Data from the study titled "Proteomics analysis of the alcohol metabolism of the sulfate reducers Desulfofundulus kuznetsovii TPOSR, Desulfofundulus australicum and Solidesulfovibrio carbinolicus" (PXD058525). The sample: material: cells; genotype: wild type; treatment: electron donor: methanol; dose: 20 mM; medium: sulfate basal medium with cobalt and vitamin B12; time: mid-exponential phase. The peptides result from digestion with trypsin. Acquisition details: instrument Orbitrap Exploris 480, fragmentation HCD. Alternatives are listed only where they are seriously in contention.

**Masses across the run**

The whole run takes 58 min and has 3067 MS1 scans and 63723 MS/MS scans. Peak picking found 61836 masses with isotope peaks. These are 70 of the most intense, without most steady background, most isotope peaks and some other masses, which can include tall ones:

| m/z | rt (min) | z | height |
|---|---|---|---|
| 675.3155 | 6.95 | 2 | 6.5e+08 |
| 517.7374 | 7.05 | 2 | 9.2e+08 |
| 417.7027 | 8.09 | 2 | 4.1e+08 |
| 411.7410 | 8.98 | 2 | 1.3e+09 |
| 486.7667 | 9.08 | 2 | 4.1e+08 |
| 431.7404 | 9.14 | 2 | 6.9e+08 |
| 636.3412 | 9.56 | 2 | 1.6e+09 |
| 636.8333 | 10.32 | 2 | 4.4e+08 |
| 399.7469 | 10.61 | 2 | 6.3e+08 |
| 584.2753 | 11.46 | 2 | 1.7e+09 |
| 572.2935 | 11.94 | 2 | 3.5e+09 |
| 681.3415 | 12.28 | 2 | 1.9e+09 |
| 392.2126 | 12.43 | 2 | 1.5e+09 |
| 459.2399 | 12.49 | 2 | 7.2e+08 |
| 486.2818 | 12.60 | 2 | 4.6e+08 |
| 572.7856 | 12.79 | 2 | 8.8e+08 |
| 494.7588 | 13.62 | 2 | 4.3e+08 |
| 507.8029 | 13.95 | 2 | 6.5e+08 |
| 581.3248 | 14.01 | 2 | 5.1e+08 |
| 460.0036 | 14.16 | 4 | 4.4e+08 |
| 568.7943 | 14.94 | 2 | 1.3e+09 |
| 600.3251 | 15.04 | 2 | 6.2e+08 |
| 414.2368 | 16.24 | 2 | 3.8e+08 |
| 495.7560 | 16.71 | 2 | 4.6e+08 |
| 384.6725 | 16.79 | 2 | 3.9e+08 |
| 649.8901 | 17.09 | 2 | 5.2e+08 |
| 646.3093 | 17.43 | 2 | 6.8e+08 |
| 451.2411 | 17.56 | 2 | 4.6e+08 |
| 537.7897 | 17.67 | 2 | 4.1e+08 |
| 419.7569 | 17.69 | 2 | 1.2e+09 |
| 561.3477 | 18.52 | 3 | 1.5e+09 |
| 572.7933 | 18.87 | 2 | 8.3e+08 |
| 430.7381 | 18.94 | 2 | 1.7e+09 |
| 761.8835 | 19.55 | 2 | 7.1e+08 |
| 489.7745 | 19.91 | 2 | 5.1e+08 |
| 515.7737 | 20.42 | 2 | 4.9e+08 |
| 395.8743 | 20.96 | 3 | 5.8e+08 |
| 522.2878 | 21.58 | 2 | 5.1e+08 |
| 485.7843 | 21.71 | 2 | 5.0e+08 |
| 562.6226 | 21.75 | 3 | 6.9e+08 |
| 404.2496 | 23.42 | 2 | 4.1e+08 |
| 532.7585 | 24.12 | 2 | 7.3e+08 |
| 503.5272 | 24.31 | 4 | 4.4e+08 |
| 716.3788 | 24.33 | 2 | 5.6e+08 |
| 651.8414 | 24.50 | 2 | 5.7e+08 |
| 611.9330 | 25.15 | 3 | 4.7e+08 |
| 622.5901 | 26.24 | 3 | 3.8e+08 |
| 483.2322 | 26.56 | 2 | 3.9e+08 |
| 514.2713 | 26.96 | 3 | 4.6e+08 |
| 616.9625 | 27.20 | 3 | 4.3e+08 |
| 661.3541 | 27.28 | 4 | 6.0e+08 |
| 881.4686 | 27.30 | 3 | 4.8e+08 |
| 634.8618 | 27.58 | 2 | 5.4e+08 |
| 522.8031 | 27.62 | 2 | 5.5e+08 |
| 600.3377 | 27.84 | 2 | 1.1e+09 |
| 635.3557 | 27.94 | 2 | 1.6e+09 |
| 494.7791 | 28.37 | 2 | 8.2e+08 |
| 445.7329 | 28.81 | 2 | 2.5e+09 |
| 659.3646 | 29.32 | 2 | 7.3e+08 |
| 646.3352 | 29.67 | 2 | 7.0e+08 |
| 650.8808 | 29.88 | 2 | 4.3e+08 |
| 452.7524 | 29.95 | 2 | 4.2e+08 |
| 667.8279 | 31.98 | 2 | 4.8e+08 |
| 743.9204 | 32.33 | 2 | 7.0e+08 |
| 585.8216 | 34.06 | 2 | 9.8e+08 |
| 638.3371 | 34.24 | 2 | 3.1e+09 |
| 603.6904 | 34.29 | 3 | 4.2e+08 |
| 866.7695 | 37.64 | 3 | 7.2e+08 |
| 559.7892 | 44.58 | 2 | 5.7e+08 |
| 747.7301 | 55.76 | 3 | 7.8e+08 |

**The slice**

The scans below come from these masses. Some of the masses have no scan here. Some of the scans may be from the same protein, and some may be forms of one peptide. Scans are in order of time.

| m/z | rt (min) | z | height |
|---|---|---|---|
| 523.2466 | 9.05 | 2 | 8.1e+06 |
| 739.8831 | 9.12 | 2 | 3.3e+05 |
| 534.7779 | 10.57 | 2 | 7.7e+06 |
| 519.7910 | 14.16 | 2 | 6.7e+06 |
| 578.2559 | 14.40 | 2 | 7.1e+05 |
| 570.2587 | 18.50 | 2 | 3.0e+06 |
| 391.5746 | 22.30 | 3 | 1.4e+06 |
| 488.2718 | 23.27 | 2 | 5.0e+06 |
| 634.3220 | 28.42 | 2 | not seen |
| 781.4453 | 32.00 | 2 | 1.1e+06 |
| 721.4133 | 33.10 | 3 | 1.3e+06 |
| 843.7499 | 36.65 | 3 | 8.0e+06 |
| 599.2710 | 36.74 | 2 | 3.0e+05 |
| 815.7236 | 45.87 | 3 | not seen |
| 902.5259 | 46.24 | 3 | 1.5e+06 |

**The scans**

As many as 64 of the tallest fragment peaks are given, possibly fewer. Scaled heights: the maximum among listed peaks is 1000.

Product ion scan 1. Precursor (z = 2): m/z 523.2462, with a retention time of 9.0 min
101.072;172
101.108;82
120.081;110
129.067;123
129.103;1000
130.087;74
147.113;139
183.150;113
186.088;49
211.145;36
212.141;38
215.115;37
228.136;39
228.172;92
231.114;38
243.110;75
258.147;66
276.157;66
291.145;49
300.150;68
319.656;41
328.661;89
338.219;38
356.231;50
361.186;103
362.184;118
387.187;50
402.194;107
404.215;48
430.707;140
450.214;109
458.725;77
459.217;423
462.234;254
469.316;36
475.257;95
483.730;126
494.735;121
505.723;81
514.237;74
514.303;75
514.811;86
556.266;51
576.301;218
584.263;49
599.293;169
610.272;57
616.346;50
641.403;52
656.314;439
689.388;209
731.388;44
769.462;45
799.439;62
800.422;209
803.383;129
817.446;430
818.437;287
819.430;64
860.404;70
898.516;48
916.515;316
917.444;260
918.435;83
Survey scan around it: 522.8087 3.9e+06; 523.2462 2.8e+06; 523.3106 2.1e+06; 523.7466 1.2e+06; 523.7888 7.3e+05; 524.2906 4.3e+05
Marked peaks: a2 = 101.072, imm. F = 120.081, b2 = 129.067, b3 = 186.088, a4 = 215.115, b4 = 243.110, y5-18(2+) = 291.145, y5(2+) = 300.150, y6-18(2+) = 319.656, y6(2+) = 328.661, y3 = 361.186, y7(2+) = 402.194, y8(2+) = 430.707, y9-18(2+) = 450.214, y9(2+) = 459.217, y4 = 462.234, y10(2+) = 494.735, precursor-18(2+) = 514.237, a7 = 556.266, b7 = 584.263, y5 = 599.293, y6 = 656.314, y7 = 803.383, y8 = 860.404
Best hit: GAGGFGHTGRE
Confidence in the match: very strong
Protein: Deoxyuridine 5'-triphosphate nucleotidohydrolase (dut, A0A4P6HRM0, Solidesulfovibrio carbinolicus)
Probably mixed in: KVQITAQEK [z=2] - y1 = 147.113, b2 = 228.172, y2 = 276.157, b3 = 356.231, y3 = 404.215, b4 = 469.316, y4 = 475.257, y5 = 576.301, b6 = 641.403, y6 = 689.388, b7 = 769.462, y7 = 817.446, y8 = 916.515

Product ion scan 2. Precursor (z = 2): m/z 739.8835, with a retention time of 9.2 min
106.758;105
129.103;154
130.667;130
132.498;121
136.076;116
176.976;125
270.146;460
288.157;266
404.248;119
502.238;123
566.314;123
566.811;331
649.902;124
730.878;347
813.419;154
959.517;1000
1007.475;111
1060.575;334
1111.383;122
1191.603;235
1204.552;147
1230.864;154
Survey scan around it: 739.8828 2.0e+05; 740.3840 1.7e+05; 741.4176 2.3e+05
Marked peaks: y1-18 = 129.103, b3-18 = 270.146, b3 = 288.157, y3 = 404.248, b5-18 = 502.238, precursor-18(2+) = 730.878, y8 = 959.517, y9 = 1060.575, y10 = 1191.603, b11 = 1204.552
Best hit: SSLMTPTNKDEKK
Confidence in the match: strong
Protein: Uncharacterized protein (C3Y92_04320, A0A4P6HHM3, Solidesulfovibrio carbinolicus)

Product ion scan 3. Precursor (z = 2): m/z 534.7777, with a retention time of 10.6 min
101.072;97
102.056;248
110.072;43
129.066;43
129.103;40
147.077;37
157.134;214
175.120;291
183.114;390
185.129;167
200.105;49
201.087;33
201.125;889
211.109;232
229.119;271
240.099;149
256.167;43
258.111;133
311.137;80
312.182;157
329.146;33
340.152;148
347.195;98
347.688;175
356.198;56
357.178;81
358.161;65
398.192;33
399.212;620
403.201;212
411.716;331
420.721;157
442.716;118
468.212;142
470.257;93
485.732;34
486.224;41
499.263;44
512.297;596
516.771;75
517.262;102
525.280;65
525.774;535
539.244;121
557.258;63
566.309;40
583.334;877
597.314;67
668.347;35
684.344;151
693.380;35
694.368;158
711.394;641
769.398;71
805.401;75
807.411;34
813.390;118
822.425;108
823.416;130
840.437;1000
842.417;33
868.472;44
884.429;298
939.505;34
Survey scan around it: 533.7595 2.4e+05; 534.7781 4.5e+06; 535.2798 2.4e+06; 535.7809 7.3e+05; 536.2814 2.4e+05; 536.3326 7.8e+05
Marked peaks: imm. Q = 101.072, a1 = 102.056, imm. H = 110.072, AL-28 internal = 157.134, y1 = 175.120, AL internal = 185.129, QA internal = 200.105, a2 = 201.125, b2-18 = 211.109, b2 = 229.119, EQ-18 internal = 240.099, EQ internal = 258.111, EQA-18 internal = 311.137, y2 = 312.182, EQA internal = 329.146, b3-18 = 340.152, y6-18(2+) = 347.195, y6-17(2+) = 347.688, y6(2+) = 356.198, VEQ internal = 357.178, b3 = 358.161, y3 = 399.212, y7-18(2+) = 411.716, y7(2+) = 420.721, b4-18 = 468.212, y8(2+) = 470.257, b4 = 486.224, y4 = 512.297, precursor-18(2+) = 525.774, b5-18 = 539.244, b5 = 557.258, y5-17 = 566.309, y5 = 583.334, y6-18 = 693.380, y6-17 = 694.368, y6 = 711.394, y7-18 = 822.425, y7-17 = 823.416, y7 = 840.437, y8 = 939.505
Best hit: EVEQALSHR
Confidence in the match: very strong
Protein: VOC domain-containing protein (C3Y92_11850, A0A4P6HLJ5, Solidesulfovibrio carbinolicus)

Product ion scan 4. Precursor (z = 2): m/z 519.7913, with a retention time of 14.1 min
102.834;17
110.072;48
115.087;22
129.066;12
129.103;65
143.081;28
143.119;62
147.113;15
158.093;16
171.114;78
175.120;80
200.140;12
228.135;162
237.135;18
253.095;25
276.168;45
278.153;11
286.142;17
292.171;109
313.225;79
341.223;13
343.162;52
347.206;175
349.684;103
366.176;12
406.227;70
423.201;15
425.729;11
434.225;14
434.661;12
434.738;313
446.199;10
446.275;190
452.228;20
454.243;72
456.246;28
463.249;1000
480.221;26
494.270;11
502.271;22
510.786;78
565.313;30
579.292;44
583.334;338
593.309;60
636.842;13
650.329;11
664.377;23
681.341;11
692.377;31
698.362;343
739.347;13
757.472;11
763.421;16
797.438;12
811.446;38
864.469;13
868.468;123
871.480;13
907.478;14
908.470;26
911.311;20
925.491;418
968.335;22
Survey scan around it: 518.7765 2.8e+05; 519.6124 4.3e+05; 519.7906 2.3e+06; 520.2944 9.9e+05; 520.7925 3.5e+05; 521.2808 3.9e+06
Marked peaks: imm. H = 110.072, a2 = 143.119, y1-17 = 158.093, b2 = 171.114, y1 = 175.120, a3 = 200.140, b3 = 228.135, HV internal = 237.135, DH internal = 253.095, y2 = 276.168, GLD internal = 286.142, y5(2+) = 292.171, a4 = 313.225, b4 = 341.223, GGLD internal = 343.162, y3 = 347.206, y6(2+) = 349.684, y7(2+) = 406.227, GLDH internal = 423.201, y8-18(2+) = 425.729, y8(2+) = 434.738, y4 = 446.275, y9-18(2+) = 454.243, b5 = 456.246, y9(2+) = 463.249, precursor-18(2+) = 510.786, a6 = 565.313, y5 = 583.334, b6 = 593.309, a7 = 664.377, y6-17 = 681.341, b7 = 692.377, y6 = 698.362, b8 = 763.421, y7 = 811.446, b9 = 864.469, y8 = 868.468, y9-18 = 907.478, y9-17 = 908.470, y9 = 925.491
Best hit: IGGLDHVATR
Confidence in the match: very strong
Protein: VOC domain-containing protein (C3Y92_11850, A0A4P6HLJ5, Solidesulfovibrio carbinolicus)

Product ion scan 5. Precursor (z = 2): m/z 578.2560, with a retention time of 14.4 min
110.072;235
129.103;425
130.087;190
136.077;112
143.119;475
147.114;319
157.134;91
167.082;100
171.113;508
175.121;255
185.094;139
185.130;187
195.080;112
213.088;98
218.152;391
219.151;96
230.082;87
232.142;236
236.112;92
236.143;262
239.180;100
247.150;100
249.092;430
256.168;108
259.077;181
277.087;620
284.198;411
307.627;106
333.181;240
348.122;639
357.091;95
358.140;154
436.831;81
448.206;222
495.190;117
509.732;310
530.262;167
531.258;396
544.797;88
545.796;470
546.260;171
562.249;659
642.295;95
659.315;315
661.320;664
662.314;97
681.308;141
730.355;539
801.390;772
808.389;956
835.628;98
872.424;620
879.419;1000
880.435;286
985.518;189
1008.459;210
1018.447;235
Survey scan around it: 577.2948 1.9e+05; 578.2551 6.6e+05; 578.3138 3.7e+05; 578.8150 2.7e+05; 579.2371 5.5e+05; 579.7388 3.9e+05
Marked peaks: y1-18 = 129.103, y1-17 = 130.087, y1 = 147.114, b2-64 = 213.088, y2 = 218.152, a2 = 249.092, b2-18 = 259.077, b2 = 277.087, y3 = 333.181, b3 = 348.122, y4 = 448.206, b4 = 495.190, b5-64 = 530.262, precursor-64(2+) = 546.260, y5 = 562.249, y6 = 661.320, y7 = 808.389, y8 = 879.419, y9 = 1008.459
Best hit: M[Oxidation]EAFVNDDAK
Confidence in the match: very strong
Protein: VOC domain-containing protein (C3Y92_11850, A0A4P6HLJ5, Solidesulfovibrio carbinolicus)
Probably mixed in: AVLAAAQSPDGR [z=2] - b2 = 171.113, y1 = 175.121, y2 = 232.142, b3 = 284.198, y5 = 531.258, y6 = 659.315, y7 = 730.355, y8 = 801.390, y9 = 872.424, y10 = 985.518

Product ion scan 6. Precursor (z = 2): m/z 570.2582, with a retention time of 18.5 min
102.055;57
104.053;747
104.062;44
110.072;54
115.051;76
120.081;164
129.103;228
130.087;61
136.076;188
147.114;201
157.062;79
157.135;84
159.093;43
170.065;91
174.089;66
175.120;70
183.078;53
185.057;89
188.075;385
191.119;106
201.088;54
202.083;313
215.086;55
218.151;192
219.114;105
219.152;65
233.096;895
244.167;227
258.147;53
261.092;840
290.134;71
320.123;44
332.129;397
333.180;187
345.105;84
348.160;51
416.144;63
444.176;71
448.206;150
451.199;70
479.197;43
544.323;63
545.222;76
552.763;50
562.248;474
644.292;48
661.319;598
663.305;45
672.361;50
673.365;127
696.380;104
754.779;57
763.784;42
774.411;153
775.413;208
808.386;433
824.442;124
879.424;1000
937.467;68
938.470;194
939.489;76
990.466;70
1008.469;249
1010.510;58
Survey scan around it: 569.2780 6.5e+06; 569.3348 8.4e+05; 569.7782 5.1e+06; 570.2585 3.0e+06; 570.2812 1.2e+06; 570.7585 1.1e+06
Compared with scan 5, this peptide measures about 16.00 Da lighter. Recurring here: that scan's y2, y3, y4, y5, y6, y7, y8 and y9. Shifted by that mass: scan 5's b2 to 261.092, b3 to 332.129, b4 to 479.197.
Marked peaks: imm. E = 102.055, imm. M = 104.053, imm. F = 120.081, y1-18 = 129.103, y1-17 = 130.087, y1 = 147.114, EA-18 internal = 183.078, AF-28 internal = 191.119, EA internal = 201.088, y2 = 218.151, AF internal = 219.114, y2 13C = 219.152, a2 = 233.096, b2 = 261.092, b3 = 332.129, y3 = 333.180, NDD internal = 345.105, EAF internal = 348.160, NDDA internal = 416.144, VNDD internal = 444.176, y4 = 448.206, b4 = 479.197, y5-17 = 545.222, y5 = 562.248, y6-17 = 644.292, y6 = 661.319, y7 = 808.386, y8 = 879.424, y9-18 = 990.466, y9 = 1008.469
Best hit: MEAFVNDDAK
Confidence in the match: very strong
Protein: VOC domain-containing protein (C3Y92_11850, A0A4P6HLJ5, Solidesulfovibrio carbinolicus)

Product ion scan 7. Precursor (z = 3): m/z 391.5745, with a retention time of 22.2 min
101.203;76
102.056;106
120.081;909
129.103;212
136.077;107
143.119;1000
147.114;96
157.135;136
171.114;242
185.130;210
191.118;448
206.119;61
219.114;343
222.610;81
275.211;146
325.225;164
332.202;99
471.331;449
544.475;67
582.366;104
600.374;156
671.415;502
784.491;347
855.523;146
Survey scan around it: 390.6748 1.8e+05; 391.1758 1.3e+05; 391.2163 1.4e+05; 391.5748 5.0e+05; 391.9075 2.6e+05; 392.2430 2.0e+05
Marked peaks: imm. E = 102.056, imm. F = 120.081, y1-18 = 129.103, a2 = 143.119, y1 = 147.114, AL-28 internal = 157.135, b2 = 171.114, AL internal = 185.130, FA-28 internal = 191.118, FA internal = 219.114, y2 = 275.211, PVK internal = 325.225, FAL internal = 332.202, y4 = 471.331, y5-18 = 582.366, y5 = 600.374, y6 = 671.415, y7 = 784.491, y8 = 855.523
Best hit: AVFALAEPVKK
Confidence in the match: very strong
Protein: B12-binding domain-containing radical SAM protein (C3Y92_18870, A0A4P6HUL6, Solidesulfovibrio carbinolicus)

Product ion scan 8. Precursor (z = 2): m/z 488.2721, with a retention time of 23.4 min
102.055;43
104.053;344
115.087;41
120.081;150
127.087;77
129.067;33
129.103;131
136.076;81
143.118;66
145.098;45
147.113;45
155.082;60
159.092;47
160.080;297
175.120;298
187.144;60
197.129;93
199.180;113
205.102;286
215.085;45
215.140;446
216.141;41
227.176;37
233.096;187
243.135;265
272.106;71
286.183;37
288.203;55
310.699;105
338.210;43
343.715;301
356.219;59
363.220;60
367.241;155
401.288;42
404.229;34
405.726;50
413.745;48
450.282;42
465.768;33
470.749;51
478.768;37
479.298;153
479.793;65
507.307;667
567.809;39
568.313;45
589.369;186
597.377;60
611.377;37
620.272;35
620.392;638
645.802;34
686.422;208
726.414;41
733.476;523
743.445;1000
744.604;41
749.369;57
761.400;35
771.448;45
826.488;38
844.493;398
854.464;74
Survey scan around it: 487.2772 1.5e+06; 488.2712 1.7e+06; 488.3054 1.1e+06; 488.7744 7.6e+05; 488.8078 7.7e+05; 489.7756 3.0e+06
Marked peaks: imm. M = 104.053, GP-28 internal = 127.087, GP internal = 155.082, y1 = 175.120, IL-28 internal = 199.180, a2 = 205.102, b2-18 = 215.085, IL internal = 227.176, b2 = 233.096, b3-18 = 272.106, y5-18(2+) = 286.183, y2 = 288.203, y6(2+) = 343.715, y7-18(2+) = 363.220, y3 = 401.288, y8-18(2+) = 413.745, y5 = 589.369, y6 = 686.422, y7-17 = 726.414, y7 = 743.445, y8-18 = 826.488, y8 = 844.493
Best hit: MTGPTSILR
Confidence in the match: very strong
Protein: Deoxyuridine 5'-triphosphate nucleotidohydrolase (dut, A0A4P6HRM0, Solidesulfovibrio carbinolicus)

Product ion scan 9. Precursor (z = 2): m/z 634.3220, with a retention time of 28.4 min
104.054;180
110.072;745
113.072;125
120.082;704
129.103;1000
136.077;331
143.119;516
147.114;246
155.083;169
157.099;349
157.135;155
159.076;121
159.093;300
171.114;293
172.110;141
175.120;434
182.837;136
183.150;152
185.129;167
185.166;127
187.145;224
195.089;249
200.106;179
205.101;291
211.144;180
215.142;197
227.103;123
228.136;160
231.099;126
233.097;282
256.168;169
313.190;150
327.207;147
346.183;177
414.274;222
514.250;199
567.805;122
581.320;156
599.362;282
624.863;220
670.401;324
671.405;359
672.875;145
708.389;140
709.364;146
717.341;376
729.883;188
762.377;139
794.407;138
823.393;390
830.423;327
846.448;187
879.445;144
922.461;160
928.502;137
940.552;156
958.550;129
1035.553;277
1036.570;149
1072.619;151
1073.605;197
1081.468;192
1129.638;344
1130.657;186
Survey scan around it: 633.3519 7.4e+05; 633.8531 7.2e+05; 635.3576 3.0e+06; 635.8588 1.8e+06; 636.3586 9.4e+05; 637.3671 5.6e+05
Marked peaks: imm. M = 104.054, imm. Y = 136.077, y1 = 175.120, a2 = 205.101, b2 = 233.097, b3 = 346.183, y5 = 709.364, y6 = 823.393, y7 = 922.461, y8 = 1035.553
Best hit: TMLVNEYIER
Confidence in the match: moderate
Protein: VOC domain-containing protein (C3Y92_11850, A0A4P6HLJ5, Solidesulfovibrio carbinolicus), if the peptide is right

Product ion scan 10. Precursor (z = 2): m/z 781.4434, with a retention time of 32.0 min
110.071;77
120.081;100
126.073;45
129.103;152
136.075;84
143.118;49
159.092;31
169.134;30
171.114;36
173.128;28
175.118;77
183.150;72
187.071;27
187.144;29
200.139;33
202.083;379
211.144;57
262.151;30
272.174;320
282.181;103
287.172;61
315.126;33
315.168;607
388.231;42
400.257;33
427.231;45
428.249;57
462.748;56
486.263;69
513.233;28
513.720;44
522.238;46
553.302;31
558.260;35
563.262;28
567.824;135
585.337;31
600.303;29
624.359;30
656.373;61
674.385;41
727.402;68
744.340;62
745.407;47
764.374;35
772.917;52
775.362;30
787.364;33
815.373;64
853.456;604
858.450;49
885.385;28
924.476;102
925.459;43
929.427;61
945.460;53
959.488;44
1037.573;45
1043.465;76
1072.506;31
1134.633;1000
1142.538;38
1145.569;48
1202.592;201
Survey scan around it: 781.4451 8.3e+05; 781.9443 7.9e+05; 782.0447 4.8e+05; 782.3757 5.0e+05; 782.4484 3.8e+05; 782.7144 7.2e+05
Marked peaks: y1 = 175.118, LP-28 internal = 183.150, DA internal = 187.071, b2 = 202.083, LP internal = 211.144, PLA internal = 282.181, a3 = 287.172, b3 = 315.168, y4 = 388.231, a4 = 400.257, y9(2+) = 427.231, b4 = 428.249, y10(2+) = 462.748, y12(2+) = 567.824, y6 = 600.303, y13(2+) = 624.359, precursor-17(2+) = 772.917, y9 = 853.456, y10 = 924.476, y11 = 1037.573, y12 = 1134.633
Best hit: SNLLPLAPVGPDAAAR
Confidence in the match: very strong
Protein: VOC domain-containing protein (C3Y92_11850, A0A4P6HLJ5, Solidesulfovibrio carbinolicus)

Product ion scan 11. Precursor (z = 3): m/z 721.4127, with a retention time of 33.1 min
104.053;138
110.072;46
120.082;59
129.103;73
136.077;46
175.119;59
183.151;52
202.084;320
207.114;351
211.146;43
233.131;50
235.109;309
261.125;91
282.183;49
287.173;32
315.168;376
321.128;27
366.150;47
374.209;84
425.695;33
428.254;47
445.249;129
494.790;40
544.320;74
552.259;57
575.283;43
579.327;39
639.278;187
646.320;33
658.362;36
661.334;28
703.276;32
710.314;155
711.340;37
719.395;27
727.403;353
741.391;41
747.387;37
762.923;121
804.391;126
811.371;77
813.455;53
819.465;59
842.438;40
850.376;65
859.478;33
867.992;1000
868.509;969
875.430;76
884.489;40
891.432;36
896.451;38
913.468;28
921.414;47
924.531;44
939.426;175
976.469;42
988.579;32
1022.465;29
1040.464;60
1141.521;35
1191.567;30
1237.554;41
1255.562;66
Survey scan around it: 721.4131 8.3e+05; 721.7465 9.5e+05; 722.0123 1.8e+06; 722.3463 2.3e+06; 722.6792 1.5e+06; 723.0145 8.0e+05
Compared with scan 10, this peptide measures about 600.34 Da heavier. Shared peaks include that scan's b2, b3, b4 and y1. Shifted by that mass, divided by the ion's charge: scan 10's y4 to 988.579 (y9 here), y9(2+) to 727.403 (y14(2+) here), y10(2+) to 762.923 (y15(2+) here), y12(2+) to 867.992 (y17(2+) here), y13(2+) to 924.531 (y18(2+) here).
Marked peaks: imm. Y = 136.077, y1 = 175.119, b2 = 202.084, PLA internal = 282.183, a3 = 287.173, b3 = 315.168, PYL internal = 374.209, b4 = 428.254, PYLA internal = 445.249, y9(2+) = 494.790, y14(2+) = 727.403, y15(2+) = 762.923, y16(2+) = 819.465, y17-17(2+) = 859.478, y17(2+) = 867.992, y18(2+) = 924.531, y9 = 988.579
Best hit: SNLLPLAPVGPDAAARPYLAR
Confidence in the match: strong
Protein: VOC domain-containing protein (C3Y92_11850, A0A4P6HLJ5, Solidesulfovibrio carbinolicus)

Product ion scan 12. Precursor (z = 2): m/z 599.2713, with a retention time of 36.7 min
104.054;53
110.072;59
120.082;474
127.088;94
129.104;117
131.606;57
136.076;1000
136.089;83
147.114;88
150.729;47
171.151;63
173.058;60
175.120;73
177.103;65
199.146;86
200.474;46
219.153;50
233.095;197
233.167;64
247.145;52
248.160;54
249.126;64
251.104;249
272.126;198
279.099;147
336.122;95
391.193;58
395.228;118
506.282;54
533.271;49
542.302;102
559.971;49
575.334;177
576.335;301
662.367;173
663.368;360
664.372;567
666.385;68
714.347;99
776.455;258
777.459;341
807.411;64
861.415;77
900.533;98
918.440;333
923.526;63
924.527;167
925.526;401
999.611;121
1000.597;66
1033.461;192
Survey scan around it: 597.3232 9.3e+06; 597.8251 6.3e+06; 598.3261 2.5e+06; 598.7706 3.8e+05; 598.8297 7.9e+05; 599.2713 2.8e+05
Marked peaks: imm. F = 120.082, y1-18 = 129.104, imm. Y = 136.076, y1 = 147.114, y2 = 248.160, a2 = 251.104, b2 = 279.099, b3 = 336.122, y3 = 395.228, y4 = 542.302, y6 = 714.347, y7 = 861.415, y8 = 918.440, y9 = 1033.461
Best hit: YDGFDGFFTK selected as M+1
Confidence in the match: very strong
Protein: VOC domain-containing protein (C3Y92_11850, A0A4P6HLJ5, Solidesulfovibrio carbinolicus)

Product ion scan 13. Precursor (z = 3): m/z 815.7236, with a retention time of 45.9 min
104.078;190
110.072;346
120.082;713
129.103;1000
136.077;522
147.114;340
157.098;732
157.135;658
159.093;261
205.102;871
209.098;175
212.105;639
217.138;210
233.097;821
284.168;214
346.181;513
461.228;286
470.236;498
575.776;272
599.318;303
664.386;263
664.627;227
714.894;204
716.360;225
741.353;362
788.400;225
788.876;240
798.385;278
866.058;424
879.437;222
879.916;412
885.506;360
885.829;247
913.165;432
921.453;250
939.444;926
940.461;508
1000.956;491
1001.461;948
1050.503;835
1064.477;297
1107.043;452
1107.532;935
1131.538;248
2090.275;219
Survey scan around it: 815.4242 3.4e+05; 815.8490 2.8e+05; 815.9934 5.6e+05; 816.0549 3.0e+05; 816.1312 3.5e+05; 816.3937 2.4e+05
Marked peaks: imm. F = 120.082, y1-18 = 129.103, imm. Y = 136.077, y1 = 147.114, a2 = 205.102, b2 = 233.097, b3 = 346.181, y5 = 599.318, y12(2+) = 741.353, y13-18(2+) = 788.876, y16(2+) = 1000.956, y16(2+) 13C = 1001.461, y17(2+) = 1050.503, y18(2+) = 1107.043
Best hit: TMLVNEYIERYDGFDGFFTK
Confidence in the match: strong
Protein: VOC domain-containing protein (C3Y92_11850, A0A4P6HLJ5, Solidesulfovibrio carbinolicus)

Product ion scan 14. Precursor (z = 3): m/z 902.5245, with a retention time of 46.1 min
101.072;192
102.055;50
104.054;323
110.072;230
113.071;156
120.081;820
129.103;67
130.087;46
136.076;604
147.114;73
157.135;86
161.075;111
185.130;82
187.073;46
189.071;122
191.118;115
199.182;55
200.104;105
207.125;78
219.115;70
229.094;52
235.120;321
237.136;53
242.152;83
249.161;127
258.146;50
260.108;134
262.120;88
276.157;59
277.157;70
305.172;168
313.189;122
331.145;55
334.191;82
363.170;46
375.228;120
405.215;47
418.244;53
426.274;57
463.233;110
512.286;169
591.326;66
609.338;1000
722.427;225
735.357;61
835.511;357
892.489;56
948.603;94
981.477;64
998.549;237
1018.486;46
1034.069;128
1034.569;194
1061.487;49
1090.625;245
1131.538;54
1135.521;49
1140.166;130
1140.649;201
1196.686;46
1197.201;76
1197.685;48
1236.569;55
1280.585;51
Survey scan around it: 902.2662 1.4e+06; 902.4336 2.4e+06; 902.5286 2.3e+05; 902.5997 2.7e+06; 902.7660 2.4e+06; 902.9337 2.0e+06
Marked peaks: imm. Q = 101.072, imm. F = 120.081, a2 = 157.135, b2 = 185.130, b3 = 313.189, y4 = 418.244, b4 = 426.274, y18(2+) = 998.549, y19(2+) = 1034.069, y19(2+) 13C = 1034.569, y20(2+) = 1090.625, y21(2+) = 1140.166, y22(2+) = 1196.686
Best hit: IAQLVLAPFVRPIITPVDDLDATAR selected as M+1
Confidence in the match: strong
Protein: Deoxyuridine 5'-triphosphate nucleotidohydrolase (dut, A0A4P6HRM0, Solidesulfovibrio carbinolicus)

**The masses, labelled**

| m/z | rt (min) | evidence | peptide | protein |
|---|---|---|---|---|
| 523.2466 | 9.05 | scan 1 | GAGGFGHTGRE | dut |
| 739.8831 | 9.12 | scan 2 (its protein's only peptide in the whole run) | SSLMTPTNKDEKK | Uncharacterized protein (A0A4P6HHM3) (rests on one peptide) |
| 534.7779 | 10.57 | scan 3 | EVEQALSHR | VOC domain-containing protein (A0A4P6HLJ5) |
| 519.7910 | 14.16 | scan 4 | IGGLDHVATR | VOC domain-containing protein (A0A4P6HLJ5) |
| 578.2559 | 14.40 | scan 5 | M[Oxidation]EAFVNDDAK | VOC domain-containing protein (A0A4P6HLJ5) |
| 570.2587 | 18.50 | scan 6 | MEAFVNDDAK | VOC domain-containing protein (A0A4P6HLJ5) |
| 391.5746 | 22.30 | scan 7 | AVFALAEPVKK | B12-binding domain-containing radical SAM protein (A0A4P6HUL6) |
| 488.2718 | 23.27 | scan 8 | MTGPTSILR | dut |
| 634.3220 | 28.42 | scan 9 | TMLVNEYIER (uncertain) | VOC domain-containing protein (A0A4P6HLJ5), if the peptide is right |
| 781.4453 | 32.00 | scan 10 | SNLLPLAPVGPDAAAR | VOC domain-containing protein (A0A4P6HLJ5) |
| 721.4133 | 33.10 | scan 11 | SNLLPLAPVGPDAAARPYLAR | VOC domain-containing protein (A0A4P6HLJ5) |
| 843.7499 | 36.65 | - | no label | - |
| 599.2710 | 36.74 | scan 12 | YDGFDGFFTK selected as M+1 | VOC domain-containing protein (A0A4P6HLJ5) |
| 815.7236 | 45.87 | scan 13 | TMLVNEYIERYDGFDGFFTK | VOC domain-containing protein (A0A4P6HLJ5) |
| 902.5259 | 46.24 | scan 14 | IAQLVLAPFVRPIITPVDDLDATAR selected as M+1 | dut |

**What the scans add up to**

- Scans 1, 8 and 14: 3 peptides of Deoxyuridine 5'-triphosphate nucleotidohydrolase (dut, A0A4P6HRM0, Solidesulfovibrio carbinolicus). These scans cover residues 1-9 and 119-154 of its 154 residues.
- Scans 3, 4, 5, 6, 10, 11, 12 and 13: 7 peptides of VOC domain-containing protein (C3Y92_11850, A0A4P6HLJ5, Solidesulfovibrio carbinolicus). These scans cover residues 1-10, 14-22, 184-214 and 336-355 of its 368 residues. Scan 9 may belong here too.